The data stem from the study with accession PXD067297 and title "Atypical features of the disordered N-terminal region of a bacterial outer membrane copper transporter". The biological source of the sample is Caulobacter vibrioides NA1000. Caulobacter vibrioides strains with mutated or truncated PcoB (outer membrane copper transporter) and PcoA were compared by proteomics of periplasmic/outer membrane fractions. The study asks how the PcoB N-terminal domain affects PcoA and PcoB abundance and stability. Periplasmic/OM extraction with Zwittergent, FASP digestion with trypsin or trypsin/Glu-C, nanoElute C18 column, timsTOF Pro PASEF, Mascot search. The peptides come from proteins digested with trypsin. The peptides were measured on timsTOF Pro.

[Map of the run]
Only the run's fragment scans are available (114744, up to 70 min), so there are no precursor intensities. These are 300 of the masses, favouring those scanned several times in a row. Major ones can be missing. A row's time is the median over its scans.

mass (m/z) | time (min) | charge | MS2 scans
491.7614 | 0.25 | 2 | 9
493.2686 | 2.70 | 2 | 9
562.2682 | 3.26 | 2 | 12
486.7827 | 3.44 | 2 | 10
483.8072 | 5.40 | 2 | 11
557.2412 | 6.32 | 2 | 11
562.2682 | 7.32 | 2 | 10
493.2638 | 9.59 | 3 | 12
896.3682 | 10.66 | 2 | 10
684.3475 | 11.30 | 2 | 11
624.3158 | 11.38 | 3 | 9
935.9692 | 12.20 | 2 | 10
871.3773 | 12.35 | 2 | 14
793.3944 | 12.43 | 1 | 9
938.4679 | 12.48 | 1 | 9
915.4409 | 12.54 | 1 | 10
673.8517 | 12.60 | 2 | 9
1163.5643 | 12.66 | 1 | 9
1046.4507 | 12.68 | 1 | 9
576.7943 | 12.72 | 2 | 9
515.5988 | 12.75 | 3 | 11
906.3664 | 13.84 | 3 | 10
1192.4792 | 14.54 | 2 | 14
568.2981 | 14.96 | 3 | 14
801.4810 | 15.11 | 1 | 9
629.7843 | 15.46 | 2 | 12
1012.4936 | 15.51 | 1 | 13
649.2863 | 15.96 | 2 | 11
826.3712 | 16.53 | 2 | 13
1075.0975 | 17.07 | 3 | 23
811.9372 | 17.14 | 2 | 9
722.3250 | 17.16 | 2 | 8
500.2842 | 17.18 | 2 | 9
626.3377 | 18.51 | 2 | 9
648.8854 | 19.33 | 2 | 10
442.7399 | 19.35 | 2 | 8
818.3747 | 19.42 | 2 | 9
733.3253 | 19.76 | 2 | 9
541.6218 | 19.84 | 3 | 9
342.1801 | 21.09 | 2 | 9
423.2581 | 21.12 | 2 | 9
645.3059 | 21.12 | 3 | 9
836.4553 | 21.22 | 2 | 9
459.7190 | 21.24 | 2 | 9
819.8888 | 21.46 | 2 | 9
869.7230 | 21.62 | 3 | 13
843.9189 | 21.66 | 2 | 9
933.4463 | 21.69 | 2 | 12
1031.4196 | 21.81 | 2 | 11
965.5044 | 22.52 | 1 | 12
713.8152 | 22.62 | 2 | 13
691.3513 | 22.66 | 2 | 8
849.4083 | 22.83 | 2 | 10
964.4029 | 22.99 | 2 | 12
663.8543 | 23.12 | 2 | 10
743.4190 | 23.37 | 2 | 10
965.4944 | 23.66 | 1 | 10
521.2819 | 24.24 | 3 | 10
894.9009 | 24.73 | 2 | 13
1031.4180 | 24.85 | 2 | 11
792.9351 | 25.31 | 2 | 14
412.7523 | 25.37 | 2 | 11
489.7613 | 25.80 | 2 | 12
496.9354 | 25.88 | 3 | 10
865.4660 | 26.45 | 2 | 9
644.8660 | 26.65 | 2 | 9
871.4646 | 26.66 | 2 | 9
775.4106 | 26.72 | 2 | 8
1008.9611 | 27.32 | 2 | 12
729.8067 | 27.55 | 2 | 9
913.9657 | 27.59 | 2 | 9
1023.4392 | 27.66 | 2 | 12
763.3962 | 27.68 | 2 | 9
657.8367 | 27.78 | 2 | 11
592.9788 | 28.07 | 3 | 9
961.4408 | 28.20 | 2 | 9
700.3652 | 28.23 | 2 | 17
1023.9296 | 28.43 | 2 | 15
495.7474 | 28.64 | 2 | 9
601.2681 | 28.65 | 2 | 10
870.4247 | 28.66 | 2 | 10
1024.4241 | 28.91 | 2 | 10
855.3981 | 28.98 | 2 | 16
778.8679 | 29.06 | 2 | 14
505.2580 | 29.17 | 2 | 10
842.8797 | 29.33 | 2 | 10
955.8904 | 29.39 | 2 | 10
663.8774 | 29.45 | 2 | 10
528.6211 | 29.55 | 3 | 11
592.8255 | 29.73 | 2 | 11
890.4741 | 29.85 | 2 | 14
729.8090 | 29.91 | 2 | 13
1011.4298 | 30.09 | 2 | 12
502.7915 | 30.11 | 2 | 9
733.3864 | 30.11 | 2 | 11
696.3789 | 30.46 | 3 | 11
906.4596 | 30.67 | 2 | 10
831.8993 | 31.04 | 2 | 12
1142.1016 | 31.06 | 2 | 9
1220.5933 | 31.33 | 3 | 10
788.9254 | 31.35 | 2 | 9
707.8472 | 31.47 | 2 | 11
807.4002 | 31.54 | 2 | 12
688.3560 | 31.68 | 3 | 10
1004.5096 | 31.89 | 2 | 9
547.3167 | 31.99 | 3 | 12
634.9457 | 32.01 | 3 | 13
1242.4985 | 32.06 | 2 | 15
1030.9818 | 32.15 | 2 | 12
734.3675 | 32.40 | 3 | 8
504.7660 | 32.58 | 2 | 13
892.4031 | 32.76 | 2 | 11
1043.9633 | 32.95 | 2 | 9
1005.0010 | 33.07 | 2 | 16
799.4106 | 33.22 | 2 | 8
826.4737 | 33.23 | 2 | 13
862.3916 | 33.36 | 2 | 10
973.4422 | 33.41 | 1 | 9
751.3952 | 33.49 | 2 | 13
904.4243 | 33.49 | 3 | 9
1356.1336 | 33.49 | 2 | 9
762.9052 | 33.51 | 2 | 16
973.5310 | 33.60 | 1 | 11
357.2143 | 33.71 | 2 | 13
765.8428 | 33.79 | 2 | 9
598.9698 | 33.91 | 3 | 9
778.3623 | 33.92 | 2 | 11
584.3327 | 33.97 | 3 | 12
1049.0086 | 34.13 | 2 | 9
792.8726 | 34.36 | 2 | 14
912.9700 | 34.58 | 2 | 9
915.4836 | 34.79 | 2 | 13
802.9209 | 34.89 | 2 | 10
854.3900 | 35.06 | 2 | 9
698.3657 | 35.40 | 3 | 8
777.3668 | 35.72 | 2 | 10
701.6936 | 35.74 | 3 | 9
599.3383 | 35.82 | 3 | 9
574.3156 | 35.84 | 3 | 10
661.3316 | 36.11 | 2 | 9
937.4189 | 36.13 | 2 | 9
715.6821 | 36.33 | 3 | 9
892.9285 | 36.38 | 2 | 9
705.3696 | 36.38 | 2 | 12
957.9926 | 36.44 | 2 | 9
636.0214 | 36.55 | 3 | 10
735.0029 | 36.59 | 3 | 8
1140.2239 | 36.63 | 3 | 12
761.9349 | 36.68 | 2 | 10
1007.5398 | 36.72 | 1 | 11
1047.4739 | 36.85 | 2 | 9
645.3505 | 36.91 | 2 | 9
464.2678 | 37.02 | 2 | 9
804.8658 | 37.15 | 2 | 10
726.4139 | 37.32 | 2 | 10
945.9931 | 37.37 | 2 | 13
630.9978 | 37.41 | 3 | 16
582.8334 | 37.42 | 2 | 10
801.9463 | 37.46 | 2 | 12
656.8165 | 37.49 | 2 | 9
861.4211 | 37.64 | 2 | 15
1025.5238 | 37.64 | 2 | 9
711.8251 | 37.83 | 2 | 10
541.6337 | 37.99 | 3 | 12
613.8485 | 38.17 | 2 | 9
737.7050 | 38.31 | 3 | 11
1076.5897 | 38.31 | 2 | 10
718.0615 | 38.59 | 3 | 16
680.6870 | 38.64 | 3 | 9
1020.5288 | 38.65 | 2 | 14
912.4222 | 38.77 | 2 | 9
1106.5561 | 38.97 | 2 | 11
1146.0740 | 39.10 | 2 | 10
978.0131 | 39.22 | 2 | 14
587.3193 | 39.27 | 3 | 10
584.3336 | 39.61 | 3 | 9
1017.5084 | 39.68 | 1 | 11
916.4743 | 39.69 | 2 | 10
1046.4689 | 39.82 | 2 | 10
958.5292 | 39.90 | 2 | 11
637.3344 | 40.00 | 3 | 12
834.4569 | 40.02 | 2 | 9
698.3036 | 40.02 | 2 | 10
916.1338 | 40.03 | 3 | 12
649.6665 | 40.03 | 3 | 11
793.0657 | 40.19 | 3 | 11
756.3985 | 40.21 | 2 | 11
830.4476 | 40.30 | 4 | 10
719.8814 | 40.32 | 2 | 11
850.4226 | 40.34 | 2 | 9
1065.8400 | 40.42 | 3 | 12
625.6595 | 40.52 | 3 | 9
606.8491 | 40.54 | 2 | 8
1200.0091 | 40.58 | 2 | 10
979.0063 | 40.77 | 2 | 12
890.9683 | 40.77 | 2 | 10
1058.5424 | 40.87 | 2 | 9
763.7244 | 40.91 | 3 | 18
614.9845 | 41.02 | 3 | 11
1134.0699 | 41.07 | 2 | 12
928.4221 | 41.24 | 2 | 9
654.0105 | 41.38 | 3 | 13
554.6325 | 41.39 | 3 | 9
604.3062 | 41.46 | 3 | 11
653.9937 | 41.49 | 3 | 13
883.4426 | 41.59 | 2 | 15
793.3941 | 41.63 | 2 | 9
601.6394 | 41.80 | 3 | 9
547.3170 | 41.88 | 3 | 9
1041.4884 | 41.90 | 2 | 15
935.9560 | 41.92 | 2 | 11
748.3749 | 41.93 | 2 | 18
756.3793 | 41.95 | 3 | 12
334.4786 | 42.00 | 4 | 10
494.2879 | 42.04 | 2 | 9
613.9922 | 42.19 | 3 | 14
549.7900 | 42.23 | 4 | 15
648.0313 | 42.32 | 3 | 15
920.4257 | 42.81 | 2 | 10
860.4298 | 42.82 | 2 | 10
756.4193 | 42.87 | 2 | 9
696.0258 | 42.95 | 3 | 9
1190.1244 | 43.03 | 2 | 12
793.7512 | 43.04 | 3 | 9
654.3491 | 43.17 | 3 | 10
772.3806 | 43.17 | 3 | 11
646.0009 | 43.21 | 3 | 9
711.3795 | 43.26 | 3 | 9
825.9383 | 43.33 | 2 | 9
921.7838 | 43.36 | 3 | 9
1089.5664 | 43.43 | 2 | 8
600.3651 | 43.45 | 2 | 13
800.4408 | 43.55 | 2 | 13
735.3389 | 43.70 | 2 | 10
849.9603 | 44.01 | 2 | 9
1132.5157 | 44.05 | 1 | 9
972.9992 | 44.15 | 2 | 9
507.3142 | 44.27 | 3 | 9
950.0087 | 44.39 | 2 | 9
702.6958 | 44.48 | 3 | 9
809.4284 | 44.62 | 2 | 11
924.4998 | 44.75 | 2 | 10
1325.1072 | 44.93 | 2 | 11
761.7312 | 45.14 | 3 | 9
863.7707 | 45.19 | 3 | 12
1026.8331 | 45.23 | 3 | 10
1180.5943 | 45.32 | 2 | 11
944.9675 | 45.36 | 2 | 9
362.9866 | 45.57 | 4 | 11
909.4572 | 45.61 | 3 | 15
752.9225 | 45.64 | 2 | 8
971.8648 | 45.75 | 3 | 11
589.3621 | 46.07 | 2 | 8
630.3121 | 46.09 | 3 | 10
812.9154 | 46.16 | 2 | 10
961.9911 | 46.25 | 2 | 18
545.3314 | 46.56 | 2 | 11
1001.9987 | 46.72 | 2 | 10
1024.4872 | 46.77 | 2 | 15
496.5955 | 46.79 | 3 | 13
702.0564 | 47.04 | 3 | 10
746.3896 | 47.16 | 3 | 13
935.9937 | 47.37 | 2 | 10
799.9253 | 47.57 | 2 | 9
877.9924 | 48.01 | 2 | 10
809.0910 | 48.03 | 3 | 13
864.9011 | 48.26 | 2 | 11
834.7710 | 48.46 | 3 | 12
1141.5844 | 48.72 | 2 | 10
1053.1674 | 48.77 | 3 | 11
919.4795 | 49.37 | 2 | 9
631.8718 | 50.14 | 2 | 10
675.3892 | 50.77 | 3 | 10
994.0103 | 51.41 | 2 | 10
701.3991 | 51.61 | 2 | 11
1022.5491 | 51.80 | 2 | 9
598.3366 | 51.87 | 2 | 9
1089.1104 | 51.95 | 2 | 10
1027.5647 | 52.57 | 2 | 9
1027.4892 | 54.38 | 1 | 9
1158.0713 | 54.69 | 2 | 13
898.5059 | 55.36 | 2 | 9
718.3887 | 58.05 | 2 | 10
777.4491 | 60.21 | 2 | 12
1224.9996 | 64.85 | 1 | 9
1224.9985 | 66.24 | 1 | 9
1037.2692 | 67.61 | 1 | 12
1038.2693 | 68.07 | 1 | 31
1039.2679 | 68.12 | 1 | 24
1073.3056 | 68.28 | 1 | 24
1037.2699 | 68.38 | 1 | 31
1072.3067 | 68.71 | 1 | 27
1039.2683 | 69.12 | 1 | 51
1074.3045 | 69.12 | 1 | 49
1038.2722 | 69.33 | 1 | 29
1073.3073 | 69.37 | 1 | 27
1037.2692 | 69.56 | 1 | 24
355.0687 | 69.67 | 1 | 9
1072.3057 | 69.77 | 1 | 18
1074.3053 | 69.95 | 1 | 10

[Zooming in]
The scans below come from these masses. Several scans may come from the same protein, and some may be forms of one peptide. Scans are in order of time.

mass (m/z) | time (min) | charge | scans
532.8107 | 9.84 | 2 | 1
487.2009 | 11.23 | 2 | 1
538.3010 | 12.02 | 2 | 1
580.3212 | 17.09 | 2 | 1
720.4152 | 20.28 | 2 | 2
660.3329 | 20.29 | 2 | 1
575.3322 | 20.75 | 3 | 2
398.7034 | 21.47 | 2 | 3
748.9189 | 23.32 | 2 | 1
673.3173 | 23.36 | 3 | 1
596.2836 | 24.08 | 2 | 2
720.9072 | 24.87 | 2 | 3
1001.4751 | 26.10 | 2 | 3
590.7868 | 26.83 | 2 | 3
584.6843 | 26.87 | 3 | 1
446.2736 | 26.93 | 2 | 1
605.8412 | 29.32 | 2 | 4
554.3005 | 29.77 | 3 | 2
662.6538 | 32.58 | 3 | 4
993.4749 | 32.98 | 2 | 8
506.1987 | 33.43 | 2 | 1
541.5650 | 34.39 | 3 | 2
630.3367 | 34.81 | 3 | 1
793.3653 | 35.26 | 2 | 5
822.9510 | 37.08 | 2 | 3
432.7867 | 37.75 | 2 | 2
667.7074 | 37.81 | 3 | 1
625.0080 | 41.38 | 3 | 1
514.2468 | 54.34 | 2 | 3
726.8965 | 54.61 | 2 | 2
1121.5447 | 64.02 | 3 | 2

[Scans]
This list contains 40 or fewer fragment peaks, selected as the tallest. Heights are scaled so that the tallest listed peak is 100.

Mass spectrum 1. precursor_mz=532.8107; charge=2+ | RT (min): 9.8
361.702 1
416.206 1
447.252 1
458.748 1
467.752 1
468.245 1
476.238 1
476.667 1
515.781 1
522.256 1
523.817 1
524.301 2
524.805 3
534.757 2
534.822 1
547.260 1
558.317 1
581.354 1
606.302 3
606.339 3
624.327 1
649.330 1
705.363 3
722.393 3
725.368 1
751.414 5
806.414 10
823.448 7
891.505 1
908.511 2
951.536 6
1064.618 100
Call: LKTVYRER
Match probability: 80%
Source protein: Large ribosomal subunit protein uL5 (rplE, B8H4E6), if the peptide is right
Peak annotations: 361.702 is y5++; 467.752 is y7-NH3++; 523.817 is p-H2O++; 524.301 is p-NH3++; 524.805 is p-NH3++ 13C; 606.302 is y4-NH3; 705.363 is y5-NH3; 722.393 is y5; 806.414 is y6-NH3; 823.448 is y6; 951.536 is y7; 1064.618 is p

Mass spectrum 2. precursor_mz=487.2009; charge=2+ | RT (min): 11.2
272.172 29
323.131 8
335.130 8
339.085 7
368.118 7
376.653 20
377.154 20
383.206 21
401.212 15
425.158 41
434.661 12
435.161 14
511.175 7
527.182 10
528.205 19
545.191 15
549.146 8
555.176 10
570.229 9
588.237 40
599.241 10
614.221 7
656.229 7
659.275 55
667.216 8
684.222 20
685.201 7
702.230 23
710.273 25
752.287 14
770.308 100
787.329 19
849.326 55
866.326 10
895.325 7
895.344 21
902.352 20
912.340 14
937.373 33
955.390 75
Call: unidentified

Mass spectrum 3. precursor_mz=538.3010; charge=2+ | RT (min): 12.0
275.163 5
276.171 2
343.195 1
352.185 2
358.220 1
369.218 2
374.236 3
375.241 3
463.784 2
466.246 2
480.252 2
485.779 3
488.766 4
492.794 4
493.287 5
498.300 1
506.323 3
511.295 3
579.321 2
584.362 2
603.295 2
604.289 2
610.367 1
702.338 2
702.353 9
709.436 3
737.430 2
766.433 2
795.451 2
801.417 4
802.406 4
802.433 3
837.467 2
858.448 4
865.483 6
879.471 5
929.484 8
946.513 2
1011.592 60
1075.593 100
Call: LREGM(ox)VVGAK
Match probability: 90%
Source protein: Large ribosomal subunit protein uL5 (rplE, B8H4E6)
Peak annotations: 374.236 is y4; 603.295 is b5; 702.353 is b6; 737.430 is b7-CH4SO; 801.417 is b7; 858.448 is b8; 865.483 is b9-CH4SO; 929.484 is b9; 1075.593 is p

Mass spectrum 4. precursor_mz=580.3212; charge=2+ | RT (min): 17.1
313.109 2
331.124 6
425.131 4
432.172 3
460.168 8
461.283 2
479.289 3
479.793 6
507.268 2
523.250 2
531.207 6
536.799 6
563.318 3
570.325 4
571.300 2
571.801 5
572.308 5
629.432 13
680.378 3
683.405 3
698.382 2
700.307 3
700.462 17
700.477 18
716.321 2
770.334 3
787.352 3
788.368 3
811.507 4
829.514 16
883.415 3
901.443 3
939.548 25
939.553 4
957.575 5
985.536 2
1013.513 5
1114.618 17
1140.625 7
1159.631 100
Call: SDQEAK(cam)ALLK
Match probability: 90%
Source protein: Large ribosomal subunit protein uL5 (rplE, B8H4E6)
Peak annotations: 313.109 is b3-H2O; 331.124 is b3; 432.172 is a4; 460.168 is b4; 479.289 is y8++; 507.268 is b9++; 531.207 is b5; 536.799 is y9++; 571.801 is p-NH3++; 572.308 is p-NH3++ 13C; 629.432 is y5; 700.477 is y6; 716.321 is b6; 770.334 is b7-NH3; 787.352 is b7; 811.507 is y7-H2O; 829.514 is y7; 883.415 is b8-NH3; 939.553 is y8-H2O; 957.575 is y8; 985.536 is a9; 1013.513 is b9; 1159.631 is p

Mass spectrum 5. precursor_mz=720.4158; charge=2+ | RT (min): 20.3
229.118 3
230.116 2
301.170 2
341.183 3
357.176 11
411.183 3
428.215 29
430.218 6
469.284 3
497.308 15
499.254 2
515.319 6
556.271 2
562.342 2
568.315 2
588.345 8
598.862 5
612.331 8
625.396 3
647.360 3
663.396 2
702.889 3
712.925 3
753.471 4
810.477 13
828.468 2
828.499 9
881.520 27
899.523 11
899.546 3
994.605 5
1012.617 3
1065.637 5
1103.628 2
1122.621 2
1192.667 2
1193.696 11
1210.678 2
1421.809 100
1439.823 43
Call: DLQAIAGQKPVATK
Match probability: 99%
Source protein: Large ribosomal subunit protein uL5 (rplE, B8H4E6)
Peak annotations: 229.118 is b2; 357.176 is b3; 411.183 is b4-NH3; 428.215 is b4; 497.308 is y5-H2O; 515.319 is y5; 612.331 is b6; 625.396 is y6-H2O; 647.360 is b13++; 753.471 is y7-H2O; 810.477 is y8-H2O; 828.499 is y8; 881.520 is y9-H2O; 899.523 is y9; 994.605 is y10-H2O; 1012.617 is y10; 1065.637 is y11-H2O; 1103.628 is b11-H2O; 1192.667 is b12; 1193.696 is y12-H2O; 1439.823 is p

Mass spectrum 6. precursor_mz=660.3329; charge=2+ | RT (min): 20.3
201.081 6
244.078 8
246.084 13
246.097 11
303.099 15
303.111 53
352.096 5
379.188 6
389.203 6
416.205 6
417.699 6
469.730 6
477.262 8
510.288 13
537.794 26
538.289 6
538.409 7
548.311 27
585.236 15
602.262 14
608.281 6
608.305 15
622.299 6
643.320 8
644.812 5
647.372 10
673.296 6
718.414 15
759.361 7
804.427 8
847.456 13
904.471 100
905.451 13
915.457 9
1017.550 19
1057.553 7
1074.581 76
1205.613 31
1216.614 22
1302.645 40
Call: NMGIGEAVADSKK
Match probability: 99%
Source protein: Large ribosomal subunit protein uL5 (rplE, B8H4E6)
Peak annotations: 303.111 is b3; 477.262 is y4; 537.794 is y11++; 548.311 is y5; 585.236 is b6-NH3; 602.262 is b6; 647.372 is y6; 673.296 is b7; 718.414 is y7; 847.456 is y8; 904.471 is y9; 1017.550 is y10; 1057.553 is y11-NH3; 1074.581 is y11; 1205.613 is y12

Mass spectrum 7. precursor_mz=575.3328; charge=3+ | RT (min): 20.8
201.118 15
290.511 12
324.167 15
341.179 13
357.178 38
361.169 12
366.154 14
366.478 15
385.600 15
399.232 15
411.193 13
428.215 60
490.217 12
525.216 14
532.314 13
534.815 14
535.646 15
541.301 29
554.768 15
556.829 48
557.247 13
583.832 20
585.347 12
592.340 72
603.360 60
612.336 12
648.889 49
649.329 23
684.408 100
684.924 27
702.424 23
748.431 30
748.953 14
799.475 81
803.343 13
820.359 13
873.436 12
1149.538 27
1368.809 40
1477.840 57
Relative to scan 5, the neutral mass is about 284.16 Da heavier. Shared peaks include scan 5's b3, b4 and b6. Shifted by that mass: scan 5's y5 to 799.475 (y7 here).
Call: DLQAIAGQKPVATK(cam)AR
Match probability: 70%
Source protein: Large ribosomal subunit protein uL5 (rplE, B8H4E6), if the peptide is right
Peak annotations: 357.178 is b3; 411.193 is b4-NH3; 428.215 is b4; 532.314 is y4; 541.301 is b5; 556.829 is y10++; 583.832 is y11-NH3++; 585.347 is y5-H2O; 592.340 is y11++; 603.360 is y5; 612.336 is b6; 648.889 is y12++; 684.408 is y13++; 702.424 is y6; 748.431 is y14++; 799.475 is y7; 1477.840 is y14-H2O

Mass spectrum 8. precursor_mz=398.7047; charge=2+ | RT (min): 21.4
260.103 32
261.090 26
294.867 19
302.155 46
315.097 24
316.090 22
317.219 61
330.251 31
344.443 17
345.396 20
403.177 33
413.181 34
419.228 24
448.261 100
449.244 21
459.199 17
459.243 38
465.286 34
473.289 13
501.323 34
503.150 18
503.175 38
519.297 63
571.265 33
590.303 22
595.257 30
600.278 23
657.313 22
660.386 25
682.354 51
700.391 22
Call: NYAMGLK
Match probability: 98%
Source protein: Large ribosomal subunit protein uL5 (rplE, B8H4E6)
Peak annotations: 260.103 is b2-H2O; 261.090 is b2-NH3; 302.155 is int MGL; 317.219 is y3; 448.261 is y4; 519.297 is y5; 682.354 is y6

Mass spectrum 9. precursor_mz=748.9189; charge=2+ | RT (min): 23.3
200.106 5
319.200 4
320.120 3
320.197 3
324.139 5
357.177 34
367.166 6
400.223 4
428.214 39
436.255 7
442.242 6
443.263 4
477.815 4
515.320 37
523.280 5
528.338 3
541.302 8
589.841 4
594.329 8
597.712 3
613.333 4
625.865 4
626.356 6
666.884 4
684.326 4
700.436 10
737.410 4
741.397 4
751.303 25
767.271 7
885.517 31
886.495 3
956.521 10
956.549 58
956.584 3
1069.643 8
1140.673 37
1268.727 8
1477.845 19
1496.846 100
Against scan 5, this peptide measures about 57.01 Da heavier. The peaks in common include that scan's b3, b4 and y5. Shifted by that mass: scan 5's y8 to 885.517, y9 to 956.549, y10 to 1069.643.
Call: DLQAIAGQK(cam)PVATK
Match probability: 90%
Source protein: Large ribosomal subunit protein uL5 (rplE, B8H4E6)
Peak annotations: 319.200 is y3; 357.177 is b3; 400.223 is a4; 428.214 is b4; 442.242 is int AGQK(cam); 443.263 is y8++; 515.320 is y5; 523.280 is b5-H2O; 541.302 is b5; 594.329 is b6-H2O; 625.865 is y12-H2O++; 626.356 is y12-NH3++; 700.436 is y6; 885.517 is y8; 956.549 is y9; 1069.643 is y10; 1140.673 is y11; 1268.727 is y12; 1496.846 is p

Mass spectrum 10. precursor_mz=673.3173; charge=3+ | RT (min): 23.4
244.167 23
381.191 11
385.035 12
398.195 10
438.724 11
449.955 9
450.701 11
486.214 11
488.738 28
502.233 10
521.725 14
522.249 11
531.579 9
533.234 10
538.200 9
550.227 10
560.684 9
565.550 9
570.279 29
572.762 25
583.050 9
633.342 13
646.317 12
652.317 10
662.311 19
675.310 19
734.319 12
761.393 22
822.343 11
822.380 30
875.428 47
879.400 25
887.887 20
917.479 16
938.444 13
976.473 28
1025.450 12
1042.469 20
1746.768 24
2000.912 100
Call: AAM(ox)KEQFGYTNEM(ox)QIPK
Match probability: 99%
Source protein: Large ribosomal subunit protein uL5 (rplE, B8H4E6)
Peak annotations: 244.167 is y2; 381.191 is y6++; 488.738 is y8++; 533.234 is int M(ox)KEQ; 570.279 is y9++; 675.310 is b6; 761.393 is y6; 822.343 is b14-H2O++; 822.380 is b7; 875.428 is y7; 879.400 is b8; 887.887 is b15++; 938.444 is y15++; 976.473 is y8; 1025.450 is b9-NH3; 1042.469 is b9

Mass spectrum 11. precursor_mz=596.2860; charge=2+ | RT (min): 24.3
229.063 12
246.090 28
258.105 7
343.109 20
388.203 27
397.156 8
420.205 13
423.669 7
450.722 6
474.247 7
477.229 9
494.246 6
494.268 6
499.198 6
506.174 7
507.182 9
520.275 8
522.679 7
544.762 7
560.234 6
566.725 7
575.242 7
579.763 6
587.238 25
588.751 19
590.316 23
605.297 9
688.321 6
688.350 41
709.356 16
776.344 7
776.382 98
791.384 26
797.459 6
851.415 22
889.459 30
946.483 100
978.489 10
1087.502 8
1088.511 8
Relative to scan 6, this peptide measures about 128.09 Da lighter. Moved by the same mass: that scan's y7 to 590.316 (y6 here), y9 to 776.382 (y8 here), y10 to 889.459 (y9 here), y11 to 946.483 (y10 here).
Call: NMGIGEAVADSK
Match probability: 90%
Source protein: Large ribosomal subunit protein uL5 (rplE, B8H4E6)
Peak annotations: 229.063 is b2-NH3; 246.090 is b2; 420.205 is y4; 590.316 is y6; 776.382 is y8; 889.459 is y9; 946.483 is y10

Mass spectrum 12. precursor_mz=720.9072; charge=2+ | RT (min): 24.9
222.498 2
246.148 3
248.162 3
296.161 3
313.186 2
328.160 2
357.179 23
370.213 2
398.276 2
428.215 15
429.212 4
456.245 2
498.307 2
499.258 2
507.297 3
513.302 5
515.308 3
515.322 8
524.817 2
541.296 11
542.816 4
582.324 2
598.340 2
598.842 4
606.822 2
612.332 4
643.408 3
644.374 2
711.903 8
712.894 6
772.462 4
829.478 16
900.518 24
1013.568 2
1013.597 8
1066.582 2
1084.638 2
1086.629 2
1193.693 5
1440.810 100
Against scan 5, the neutral mass is about 0.98 Da heavier. Shared peaks include scan 5's b3, b4, b6 and y5. Shifted by that mass: that scan's y8 to 829.478, y9 to 900.518, y10 to 1013.597.
Call: DLQAIAGQ(deam)KPVATK
Match probability: 99%
Source protein: Large ribosomal subunit protein uL5 (rplE, B8H4E6)
Peak annotations: 248.162 is y2; 313.186 is int LQA; 357.179 is b3; 428.215 is b4; 498.307 is y10-H2O++; 507.297 is y10++; 513.302 is a5; 515.322 is y5; 541.296 is b5; 542.816 is y11++; 598.340 is y12-NH3++; 612.332 is b6; 643.408 is y6; 711.903 is p-H2O++; 772.462 is y7; 829.478 is y8; 900.518 is y9; 1013.597 is y10; 1084.638 is y11; 1440.810 is p

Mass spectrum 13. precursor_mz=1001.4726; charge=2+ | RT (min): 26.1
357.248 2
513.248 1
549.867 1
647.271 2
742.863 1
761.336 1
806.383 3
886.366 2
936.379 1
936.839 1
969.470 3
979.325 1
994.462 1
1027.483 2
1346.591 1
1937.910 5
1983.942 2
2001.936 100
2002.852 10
Call: AAMKEQFGYTNEM(ox)QIPK
Match probability: 60%
Source protein: Large ribosomal subunit protein uL5 (rplE, B8H4E6), if the peptide is right
Peak annotations: 357.248 is y3; 513.248 is b5-H2O; 806.383 is b7; 969.470 is p-CH4SO++; 2001.936 is p

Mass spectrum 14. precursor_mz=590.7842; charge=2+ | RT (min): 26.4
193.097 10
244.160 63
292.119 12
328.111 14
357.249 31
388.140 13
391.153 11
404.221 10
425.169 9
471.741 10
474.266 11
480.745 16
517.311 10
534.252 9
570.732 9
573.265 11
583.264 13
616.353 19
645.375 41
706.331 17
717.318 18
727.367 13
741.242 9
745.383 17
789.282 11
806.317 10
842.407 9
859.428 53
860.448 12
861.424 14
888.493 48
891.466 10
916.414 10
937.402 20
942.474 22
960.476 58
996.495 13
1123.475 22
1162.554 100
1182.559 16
Call: GYTNEMQIPK
Match probability: 99%
Source protein: Large ribosomal subunit protein uL5 (rplE, B8H4E6)
Peak annotations: 193.097 is a2; 244.160 is y2; 357.249 is y3; 471.741 is y8-H2O++; 480.745 is y8++; 616.353 is y5; 727.367 is y6-H2O; 745.383 is y6; 806.317 is b7-H2O; 842.407 is y7-NH3; 859.428 is y7; 937.402 is b8; 942.474 is y8-H2O; 960.476 is y8

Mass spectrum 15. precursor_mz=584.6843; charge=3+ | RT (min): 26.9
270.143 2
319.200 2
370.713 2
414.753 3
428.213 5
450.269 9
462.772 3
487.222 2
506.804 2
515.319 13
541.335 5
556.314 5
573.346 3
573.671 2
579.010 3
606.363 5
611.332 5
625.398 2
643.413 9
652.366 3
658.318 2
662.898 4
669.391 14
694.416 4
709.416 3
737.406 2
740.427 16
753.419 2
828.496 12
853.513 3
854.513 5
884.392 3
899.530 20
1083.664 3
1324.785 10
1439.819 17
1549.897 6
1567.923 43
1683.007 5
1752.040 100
Against scan 5, this peptide measures about 312.21 Da heavier. Shared peaks include scan 5's y5, y8 and y9. Moved by the same mass: scan 5's b2 to 541.335 (b5 here), b3 to 669.391 (b6 here), b4 to 740.427 (b7 here).
Call: ALKDLQAIAGQKPVATK
Match probability: 99%
Source protein: Large ribosomal subunit protein uL5 (rplE, B8H4E6)
Peak annotations: 319.200 is y3; 370.713 is b7++; 414.753 is y8++; 428.213 is int DLQA; 450.269 is y9++; 462.772 is b9++; 506.804 is y10++; 515.319 is y5; 541.335 is b5; 579.010 is p-NH3+++; 606.363 is y12++; 625.398 is y6-H2O; 643.413 is y6; 652.366 is b6-NH3; 662.898 is y13++; 669.391 is b6; 740.427 is b7; 828.496 is y8; 853.513 is b8; 899.530 is y9; 1083.664 is y11; 1324.785 is y13; 1439.819 is y14; 1549.897 is y15-H2O; 1567.923 is y15; 1752.040 is p

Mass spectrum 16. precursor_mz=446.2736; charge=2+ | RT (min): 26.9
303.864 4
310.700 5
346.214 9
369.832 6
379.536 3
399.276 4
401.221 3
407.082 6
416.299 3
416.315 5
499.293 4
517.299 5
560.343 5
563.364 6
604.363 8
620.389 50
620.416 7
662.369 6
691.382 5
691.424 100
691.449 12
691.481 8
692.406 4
Call: SIAGFKLR
Match probability: 99%
Source protein: Large ribosomal subunit protein uL5 (rplE, B8H4E6)
Peak annotations: 310.700 is y5++; 346.214 is y6++; 399.276 is y3-NH3; 416.299 is y3; 563.364 is y4; 620.389 is y5; 691.424 is y6

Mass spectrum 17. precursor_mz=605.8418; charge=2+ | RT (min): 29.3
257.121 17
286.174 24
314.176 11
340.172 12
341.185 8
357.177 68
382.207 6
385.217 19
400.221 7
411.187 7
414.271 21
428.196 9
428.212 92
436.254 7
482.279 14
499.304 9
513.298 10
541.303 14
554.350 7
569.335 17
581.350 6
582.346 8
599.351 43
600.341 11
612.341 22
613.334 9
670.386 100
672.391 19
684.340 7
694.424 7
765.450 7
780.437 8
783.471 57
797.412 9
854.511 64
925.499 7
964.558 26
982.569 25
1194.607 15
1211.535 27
Compared with scan 5, the neutral mass is about 229.15 Da lighter. The peaks in common include that scan's b3, b4 and b6. Shifted by that mass: scan 5's y5 to 286.174 (y3 here), y8 to 599.351 (y6 here), y9 to 670.386 (y7 here), y10 to 783.471 (y8 here).
Call: DLQAIAGQKPVA
Match probability: 99%
Source protein: Large ribosomal subunit protein uL5 (rplE, B8H4E6)
Peak annotations: 286.174 is y3; 357.177 is b3; 385.217 is int AGQK; 400.221 is a4; 411.187 is b4-NH3; 414.271 is y4; 428.212 is b4; 541.303 is b5; 599.351 is y6; 612.341 is b6; 670.386 is y7; 783.471 is y8; 797.412 is b8; 854.511 is y9; 925.499 is b9; 982.569 is y10

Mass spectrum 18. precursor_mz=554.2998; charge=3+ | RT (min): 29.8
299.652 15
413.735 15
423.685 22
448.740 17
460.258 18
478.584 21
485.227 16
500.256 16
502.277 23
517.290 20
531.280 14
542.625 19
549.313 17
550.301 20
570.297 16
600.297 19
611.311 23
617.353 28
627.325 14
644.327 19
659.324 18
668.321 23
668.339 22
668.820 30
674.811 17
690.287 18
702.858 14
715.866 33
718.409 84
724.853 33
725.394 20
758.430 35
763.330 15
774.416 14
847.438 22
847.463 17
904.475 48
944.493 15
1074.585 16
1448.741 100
Against scan 6, this peptide measures about 341.23 Da heavier. Recurring here: that scan's y7, y8, y9 and y11.
Call: IVLNM(ox)GIGEAVADSKK
Match probability: 99%
Source protein: Large ribosomal subunit protein uL5 (rplE, B8H4E6)
Peak annotations: 531.280 is y5-NH3; 570.297 is b5-NH3; 611.311 is y12++; 627.325 is b6-NH3; 659.324 is y13-H2O++; 668.339 is y13++; 715.866 is y14-H2O++; 718.409 is y7; 774.416 is y15++; 847.463 is y8; 904.475 is y9; 1074.585 is y11; 1448.741 is y14

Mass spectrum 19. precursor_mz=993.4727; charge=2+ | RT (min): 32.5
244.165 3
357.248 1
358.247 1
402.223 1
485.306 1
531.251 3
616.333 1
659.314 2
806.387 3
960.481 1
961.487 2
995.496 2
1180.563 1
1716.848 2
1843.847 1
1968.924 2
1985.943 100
Against scan 14, the neutral mass is about 805.38 Da heavier. The peaks in common include scan 14's y2, y3 and y8.
Call: AAMKEQFGYTNEMQIPK
Match probability: 90%
Source protein: Large ribosomal subunit protein uL5 (rplE, B8H4E6)
Peak annotations: 244.165 is y2; 357.248 is y3; 402.223 is b4; 485.306 is y4; 531.251 is b5; 659.314 is b6; 806.387 is b7; 960.481 is y8; 961.487 is y8 13C; 1180.563 is y10; 1843.847 is y15; 1985.943 is p

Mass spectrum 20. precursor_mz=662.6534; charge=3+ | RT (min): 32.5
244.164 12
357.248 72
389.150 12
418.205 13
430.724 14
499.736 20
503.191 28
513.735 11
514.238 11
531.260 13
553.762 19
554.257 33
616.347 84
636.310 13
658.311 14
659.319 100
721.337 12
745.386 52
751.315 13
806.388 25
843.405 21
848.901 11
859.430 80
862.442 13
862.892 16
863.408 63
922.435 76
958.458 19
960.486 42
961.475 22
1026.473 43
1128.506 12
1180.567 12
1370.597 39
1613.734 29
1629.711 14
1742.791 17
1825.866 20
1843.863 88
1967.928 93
The same neutral mass as scan 19, at another charge and at about the same time. Recurring here: scan 19's b5, b6, b7, y2, y3, y8, y10 and y15.
Call: AAMKEQFGYTNEMQIPK
Match probability: 99%
Source protein: Large ribosomal subunit protein uL5 (rplE, B8H4E6)
Peak annotations: 244.164 is y2; 357.248 is y3; 389.150 is int EMQ; 503.191 is int NEMQ; 513.735 is b9++; 514.238 is b5-NH3; 531.260 is b5; 553.762 is y9-NH3++; 616.347 is y5; 659.319 is b6; 745.386 is y6; 751.315 is b13++; 806.388 is b7; 859.430 is y7; 862.892 is b15-H2O++; 863.408 is b8; 922.435 is y15++; 960.486 is y8; 1026.473 is b9; 1180.567 is y10; 1370.597 is b12; 1629.711 is b14; 1742.791 is b15; 1825.866 is y15-H2O; 1843.863 is y15

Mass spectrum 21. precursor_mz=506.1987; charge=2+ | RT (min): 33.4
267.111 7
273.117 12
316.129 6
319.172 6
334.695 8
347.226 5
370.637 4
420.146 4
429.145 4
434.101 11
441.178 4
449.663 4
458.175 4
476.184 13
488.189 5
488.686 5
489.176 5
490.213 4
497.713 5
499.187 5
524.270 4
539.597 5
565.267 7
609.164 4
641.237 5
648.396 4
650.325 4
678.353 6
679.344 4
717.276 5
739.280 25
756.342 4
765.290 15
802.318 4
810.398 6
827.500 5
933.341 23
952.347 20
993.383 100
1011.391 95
Call: MYEFLDR and a calcium ion in place of two protons (+37.947 Da), position not fixed by the fragments
Match probability: 35%
Source protein: Large ribosomal subunit protein uL5 (rplE, B8H4E6), if the peptide is right
Peak annotations: 267.111 is a2; 273.117 is y2-NH3; 434.101 is a3; 609.164 is b4; 717.276 is y5; 1011.391 is p

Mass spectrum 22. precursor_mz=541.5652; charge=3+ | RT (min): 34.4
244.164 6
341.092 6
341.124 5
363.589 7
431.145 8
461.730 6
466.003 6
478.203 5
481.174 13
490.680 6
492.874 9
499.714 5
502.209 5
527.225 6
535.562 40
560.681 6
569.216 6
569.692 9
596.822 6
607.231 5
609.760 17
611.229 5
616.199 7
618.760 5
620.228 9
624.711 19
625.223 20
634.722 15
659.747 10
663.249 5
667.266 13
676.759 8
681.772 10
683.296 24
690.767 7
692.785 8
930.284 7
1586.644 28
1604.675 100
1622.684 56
Call: EQFGYTNEMQIPK + a calcium ion in place of two protons (+37.947 Da) (site open)
Match probability: 40%
Source protein: Large ribosomal subunit protein uL5 (rplE, B8H4E6), if the peptide is right
Peak annotations: 244.164 is y2; 499.714 is y8++; 535.562 is p-H2O+++; 609.760 is y10++; 683.296 is y11++; 1622.684 is p

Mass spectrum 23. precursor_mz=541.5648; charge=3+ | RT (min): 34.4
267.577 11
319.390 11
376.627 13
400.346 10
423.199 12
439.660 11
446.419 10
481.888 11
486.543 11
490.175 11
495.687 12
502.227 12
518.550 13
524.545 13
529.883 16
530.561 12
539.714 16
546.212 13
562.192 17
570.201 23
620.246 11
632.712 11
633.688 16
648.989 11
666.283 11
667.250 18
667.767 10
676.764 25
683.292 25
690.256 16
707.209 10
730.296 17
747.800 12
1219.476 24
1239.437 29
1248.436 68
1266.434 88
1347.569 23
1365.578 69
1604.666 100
Call: not identified

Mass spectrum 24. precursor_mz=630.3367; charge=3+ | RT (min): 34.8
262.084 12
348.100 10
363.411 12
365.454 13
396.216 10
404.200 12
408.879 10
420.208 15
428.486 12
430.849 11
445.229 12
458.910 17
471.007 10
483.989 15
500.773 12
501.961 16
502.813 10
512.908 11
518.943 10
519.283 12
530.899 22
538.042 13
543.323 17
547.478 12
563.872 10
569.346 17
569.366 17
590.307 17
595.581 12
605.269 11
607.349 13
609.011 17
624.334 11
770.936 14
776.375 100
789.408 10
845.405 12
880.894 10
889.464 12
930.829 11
Compared with scan 11, the neutral mass is about 697.43 Da heavier. The peaks in common include that scan's y4, y6, y8 and y9.
Call: LDKIVLNM(ox)GIGEAVADSK
Match probability: 90%
Source protein: Large ribosomal subunit protein uL5 (rplE, B8H4E6)
Peak annotations: 420.208 is y4; 445.229 is y9++; 500.773 is b9++; 519.283 is y5; 569.366 is b5; 590.307 is y6; 624.334 is p-H2O+++; 770.936 is b15++; 776.375 is y8; 889.464 is y9

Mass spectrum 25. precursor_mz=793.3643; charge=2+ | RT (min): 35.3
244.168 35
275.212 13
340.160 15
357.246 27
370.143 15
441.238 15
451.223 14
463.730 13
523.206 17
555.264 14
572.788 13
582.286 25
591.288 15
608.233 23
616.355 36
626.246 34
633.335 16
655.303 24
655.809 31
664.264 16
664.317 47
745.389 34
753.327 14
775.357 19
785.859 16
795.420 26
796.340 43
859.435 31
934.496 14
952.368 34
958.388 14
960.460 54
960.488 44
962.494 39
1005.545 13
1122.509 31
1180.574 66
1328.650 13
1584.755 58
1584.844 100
Against scan 19, the neutral mass is about 400.22 Da lighter. The peaks in common include that scan's y2, y3, y8 and y10.
Call: EQ(deam)FGYTNEMQIPK
Match probability: 98%
Source protein: Large ribosomal subunit protein uL5 (rplE, B8H4E6)
Peak annotations: 244.168 is y2; 357.246 is y3; 608.233 is b5-H2O; 616.355 is y5; 626.246 is b5; 655.809 is y11-NH3++; 664.317 is y11++; 745.389 is y6; 859.435 is y7; 952.368 is b8-H2O; 960.488 is y8; 1180.574 is y10

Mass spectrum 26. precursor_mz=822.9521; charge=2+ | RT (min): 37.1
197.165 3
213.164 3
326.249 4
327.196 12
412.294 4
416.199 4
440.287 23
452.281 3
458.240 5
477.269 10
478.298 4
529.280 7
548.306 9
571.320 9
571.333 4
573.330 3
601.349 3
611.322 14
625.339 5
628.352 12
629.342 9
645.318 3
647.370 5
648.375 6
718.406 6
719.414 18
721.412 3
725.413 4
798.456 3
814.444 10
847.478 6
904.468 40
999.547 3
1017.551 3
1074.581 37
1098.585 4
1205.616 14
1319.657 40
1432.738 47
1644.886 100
Against scan 18, this peptide measures about 15.99 Da lighter. The peaks in common include that scan's y7, y9 and y11. Moved by the same mass: that scan's y14 to 1432.738.
Call: IVLNMGIGEAVADSKK
Match probability: 99%
Source protein: Large ribosomal subunit protein uL5 (rplE, B8H4E6)
Peak annotations: 326.249 is b3; 412.294 is a4; 416.199 is int LNMG; 440.287 is b4; 458.240 is int VLNM; 477.269 is y4; 529.280 is y11-NH3++; 548.306 is y5; 571.333 is b5; 611.322 is b6-NH3; 628.352 is b6; 647.370 is y6; 718.406 is y7; 798.456 is b8; 814.444 is p-NH3++; 904.468 is y9; 999.547 is y10-H2O; 1017.551 is y10; 1074.581 is y11; 1205.616 is y12; 1319.657 is y13; 1432.738 is y14

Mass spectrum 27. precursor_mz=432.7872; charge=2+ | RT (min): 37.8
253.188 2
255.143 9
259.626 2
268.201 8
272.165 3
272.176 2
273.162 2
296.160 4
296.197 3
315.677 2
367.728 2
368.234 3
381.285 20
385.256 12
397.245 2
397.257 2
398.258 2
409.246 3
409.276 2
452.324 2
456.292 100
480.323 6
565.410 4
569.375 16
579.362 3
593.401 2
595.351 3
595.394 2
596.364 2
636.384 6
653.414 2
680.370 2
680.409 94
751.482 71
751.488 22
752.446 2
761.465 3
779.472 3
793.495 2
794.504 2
Call: LVT(-h2o)IALPR
Match probability: 90%
Source protein: Large ribosomal subunit protein uL5 (rplE, B8H4E6)
Peak annotations: 255.143 is y2-NH3; 268.201 is a3; 296.197 is b3; 367.728 is y7-NH3++; 385.256 is y3; 456.292 is y4; 565.410 is a6; 569.375 is y5; 593.401 is b6; 751.482 is y7

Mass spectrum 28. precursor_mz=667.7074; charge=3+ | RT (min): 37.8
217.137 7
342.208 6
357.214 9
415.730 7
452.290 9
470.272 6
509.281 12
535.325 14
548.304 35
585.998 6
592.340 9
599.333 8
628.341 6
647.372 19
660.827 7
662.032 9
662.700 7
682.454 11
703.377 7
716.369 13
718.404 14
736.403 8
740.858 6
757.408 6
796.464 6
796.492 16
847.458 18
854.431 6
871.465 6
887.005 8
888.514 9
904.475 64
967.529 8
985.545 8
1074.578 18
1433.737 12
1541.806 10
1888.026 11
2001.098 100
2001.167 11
Compared with scan 26, this peptide measures about 356.21 Da heavier. Recurring here: scan 26's y5, y6, y7, y9 and y11. Moved by the same mass: that scan's b3 to 682.454 (b6 here), b4 to 796.492 (b7 here).
Call: LDKIVLNMGIGEAVADSKK
Match probability: 99%
Source protein: Large ribosomal subunit protein uL5 (rplE, B8H4E6)
Peak annotations: 357.214 is b3; 452.290 is b4-H2O; 509.281 is y10++; 548.304 is y5; 647.372 is y6; 662.032 is p-NH3+++; 682.454 is b6; 718.404 is y7; 757.408 is y15-H2O++; 796.492 is b7; 847.458 is y8; 887.005 is y17++; 904.475 is y9; 967.529 is b9-NH3; 1074.578 is y11; 1888.026 is y18; 2001.098 is p

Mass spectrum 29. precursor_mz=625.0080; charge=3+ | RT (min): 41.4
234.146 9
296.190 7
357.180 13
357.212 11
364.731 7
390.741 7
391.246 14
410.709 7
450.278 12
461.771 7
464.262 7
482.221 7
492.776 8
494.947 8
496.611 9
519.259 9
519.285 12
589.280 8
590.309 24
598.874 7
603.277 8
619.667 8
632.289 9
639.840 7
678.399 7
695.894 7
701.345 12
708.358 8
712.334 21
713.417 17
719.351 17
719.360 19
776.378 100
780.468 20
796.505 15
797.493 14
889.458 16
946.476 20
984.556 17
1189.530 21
Compared with scan 24, this peptide measures about 15.99 Da lighter. The peaks in common include scan 24's y5, y6, y8 and y9. Shifted by that mass, divided by the ion's charge: scan 24's b9++ to 492.776.
Call: LDKIVLNMGIGEAVADSK
Match probability: 99%
Source protein: Large ribosomal subunit protein uL5 (rplE, B8H4E6)
Peak annotations: 234.146 is y2; 357.212 is b3; 464.262 is b8++; 492.776 is b9++; 519.285 is y5; 590.309 is y6; 701.345 is y7-H2O; 719.360 is y7; 776.378 is y8; 796.505 is b7; 889.458 is y9; 946.476 is y10; 984.556 is b9

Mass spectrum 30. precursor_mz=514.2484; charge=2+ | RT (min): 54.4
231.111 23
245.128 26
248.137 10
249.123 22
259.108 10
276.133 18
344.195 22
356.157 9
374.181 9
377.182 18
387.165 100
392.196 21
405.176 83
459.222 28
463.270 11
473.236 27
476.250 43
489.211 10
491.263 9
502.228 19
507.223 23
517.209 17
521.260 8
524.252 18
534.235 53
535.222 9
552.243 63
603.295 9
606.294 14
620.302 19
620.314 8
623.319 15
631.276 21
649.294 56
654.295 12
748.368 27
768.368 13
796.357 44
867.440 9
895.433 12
Call: EFQFPFVN
Match probability: 99%
Source protein: Large ribosomal subunit protein uL5 (rplE, B8H4E6)
Peak annotations: 245.128 is int FP; 248.137 is int FQ-CO; 249.123 is a2; 259.108 is b2-H2O; 276.133 is int FQ; 344.195 is int PFV; 377.182 is a3; 387.165 is b3-H2O; 392.196 is int FPF; 405.176 is b3; 459.222 is y4-NH3; 476.250 is y4; 491.263 is int FPFV; 524.252 is a4; 534.235 is b4-H2O; 535.222 is b4-NH3; 552.243 is b4; 606.294 is y5-NH3; 623.319 is y5; 649.294 is b5; 768.368 is a6; 796.357 is b6; 867.440 is a7; 895.433 is b7

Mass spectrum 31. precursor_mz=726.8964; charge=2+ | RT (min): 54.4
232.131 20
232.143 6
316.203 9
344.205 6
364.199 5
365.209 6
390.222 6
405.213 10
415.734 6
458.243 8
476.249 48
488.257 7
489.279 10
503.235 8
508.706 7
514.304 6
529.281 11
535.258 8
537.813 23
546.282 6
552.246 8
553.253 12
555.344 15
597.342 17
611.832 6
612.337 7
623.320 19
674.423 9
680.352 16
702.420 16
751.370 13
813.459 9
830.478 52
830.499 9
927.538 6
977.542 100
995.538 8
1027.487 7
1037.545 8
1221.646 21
Against scan 30, this peptide measures about 425.30 Da heavier. Recurring here: that scan's y4 and y5. Shifted by that mass: that scan's b3 to 830.478 (b7 here), b4 to 977.542 (b8 here), b6 to 1221.646 (b10 here).
Call: ALLKEFQFPFVN
Match probability: 99%
Source protein: Large ribosomal subunit protein uL5 (rplE, B8H4E6)
Peak annotations: 232.131 is y2; 405.213 is int KEF; 415.734 is b7++; 476.249 is y4; 489.279 is b8++; 529.281 is b9-NH3++; 537.813 is b9++; 552.246 is int EFQF; 555.344 is b5; 623.320 is y5; 674.423 is a6; 702.420 is b6; 751.370 is y6; 813.459 is b7-NH3; 830.478 is b7; 977.542 is b8; 1027.487 is y8; 1221.646 is b10

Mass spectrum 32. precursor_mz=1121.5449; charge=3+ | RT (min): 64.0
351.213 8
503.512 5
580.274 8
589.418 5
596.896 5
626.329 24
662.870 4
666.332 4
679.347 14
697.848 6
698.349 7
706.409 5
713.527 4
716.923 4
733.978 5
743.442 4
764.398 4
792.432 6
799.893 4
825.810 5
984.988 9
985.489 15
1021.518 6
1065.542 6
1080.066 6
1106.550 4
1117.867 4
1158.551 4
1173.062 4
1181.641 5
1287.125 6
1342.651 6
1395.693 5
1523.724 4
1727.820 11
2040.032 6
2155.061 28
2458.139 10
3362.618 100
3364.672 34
Call: EHLVFPEINYDQIEQIWGMDIIVC(cam)TTAK
Match probability: 90%
Source protein: Large ribosomal subunit protein uL5 (rplE, B8H4E6)
Peak annotations: 580.274 is y5; 626.329 is b5; 679.347 is y6; 697.848 is y12++; 698.349 is y12++ 13C; 792.432 is y7; 799.893 is b13++; 984.988 is b16++; 985.489 is b16++ 13C; 1106.550 is b18++; 1342.651 is b22++; 1727.820 is b14; 2155.061 is b17; 2458.139 is b20

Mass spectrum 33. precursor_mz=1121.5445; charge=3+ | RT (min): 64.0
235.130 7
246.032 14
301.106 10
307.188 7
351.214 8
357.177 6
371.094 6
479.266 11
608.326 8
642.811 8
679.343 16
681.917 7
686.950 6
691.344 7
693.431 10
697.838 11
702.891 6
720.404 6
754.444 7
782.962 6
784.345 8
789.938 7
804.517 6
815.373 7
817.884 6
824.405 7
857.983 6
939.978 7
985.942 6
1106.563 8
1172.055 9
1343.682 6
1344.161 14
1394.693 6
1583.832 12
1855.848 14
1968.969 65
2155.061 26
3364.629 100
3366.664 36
Same precursor as scan 32 and at about the same time. Recurring here: scan 32's b17, y6 and y12++.
Call: EHLVFPEINYDQIEQIWGMDIIVC(cam)TTAK
Match probability: 60%
Source protein: Large ribosomal subunit protein uL5 (rplE, B8H4E6), if the peptide is right
Peak annotations: 357.177 is int EIN; 479.266 is b4; 608.326 is b5-H2O; 679.343 is y6; 697.838 is y12++; 1172.055 is b19++; 1394.693 is y12; 1968.969 is b16; 2155.061 is b17

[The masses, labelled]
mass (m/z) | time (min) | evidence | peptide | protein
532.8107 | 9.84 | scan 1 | LKTVYRER (uncertain) | rplE, if the peptide is right
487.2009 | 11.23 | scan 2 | unknown | -
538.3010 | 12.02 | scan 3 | LREGM(ox)VVGAK | rplE
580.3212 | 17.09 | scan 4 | SDQEAK(cam)ALLK | rplE
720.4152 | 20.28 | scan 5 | DLQAIAGQKPVATK | rplE
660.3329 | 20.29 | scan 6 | NMGIGEAVADSKK | rplE
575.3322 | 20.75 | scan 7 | DLQAIAGQKPVATK(cam)AR (uncertain) | rplE, if the peptide is right
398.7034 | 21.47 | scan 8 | NYAMGLK | rplE
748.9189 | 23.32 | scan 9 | DLQAIAGQK(cam)PVATK | rplE
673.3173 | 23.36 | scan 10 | AAM(ox)KEQFGYTNEM(ox)QIPK | rplE
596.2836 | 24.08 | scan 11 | NMGIGEAVADSK | rplE
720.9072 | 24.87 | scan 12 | DLQAIAGQ(deam)KPVATK | rplE
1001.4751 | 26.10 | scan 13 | AAMKEQFGYTNEM(ox)QIPK (uncertain) | rplE, if the peptide is right
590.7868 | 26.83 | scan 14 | GYTNEMQIPK | rplE
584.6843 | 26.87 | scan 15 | ALKDLQAIAGQKPVATK | rplE
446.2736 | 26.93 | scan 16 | SIAGFKLR | rplE
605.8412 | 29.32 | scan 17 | DLQAIAGQKPVA | rplE
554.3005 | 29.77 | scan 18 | IVLNM(ox)GIGEAVADSKK | rplE
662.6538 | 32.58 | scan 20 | AAMKEQFGYTNEMQIPK | rplE
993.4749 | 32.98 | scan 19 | AAMKEQFGYTNEMQIPK | rplE
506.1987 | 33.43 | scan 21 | MYEFLDR with a calcium ion in place of two protons (+37.947 Da); the site is not settled (only a guess) | rplE, if the peptide is right
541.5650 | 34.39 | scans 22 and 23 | EQFGYTNEMQIPK, carrying a calcium ion in place of two protons (+37.947 Da) at an undetermined site (only a guess) | rplE, if the peptide is right
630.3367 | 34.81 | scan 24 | LDKIVLNM(ox)GIGEAVADSK | rplE
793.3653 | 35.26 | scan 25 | EQ(deam)FGYTNEMQIPK | rplE
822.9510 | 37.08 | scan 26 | IVLNMGIGEAVADSKK | rplE
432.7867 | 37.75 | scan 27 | LVT(-h2o)IALPR | rplE
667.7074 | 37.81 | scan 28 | LDKIVLNMGIGEAVADSKK | rplE
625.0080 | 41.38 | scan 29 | LDKIVLNMGIGEAVADSK | rplE
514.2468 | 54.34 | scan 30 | EFQFPFVN | rplE
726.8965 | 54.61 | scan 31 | ALLKEFQFPFVN | rplE
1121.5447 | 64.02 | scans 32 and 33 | EHLVFPEINYDQIEQIWGMDIIVC(cam)TTAK | rplE

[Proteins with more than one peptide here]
- Scans 3, 4, 5, 6, 8, 9, 10, 11, 12, 14, 15, 16, 17, 18, 19, 20, 24, 25, 26, 27, 28, 29, 30, 31 and 32: 19 peptides of Large ribosomal subunit protein uL5 (rplE, B8H4E6). These scans cover residues 20-55, 59-75, 79-94, 109-116 and 133-185 of its 185 residues. Scans 1, 7, 13, 21, 22 and 33 may belong here too.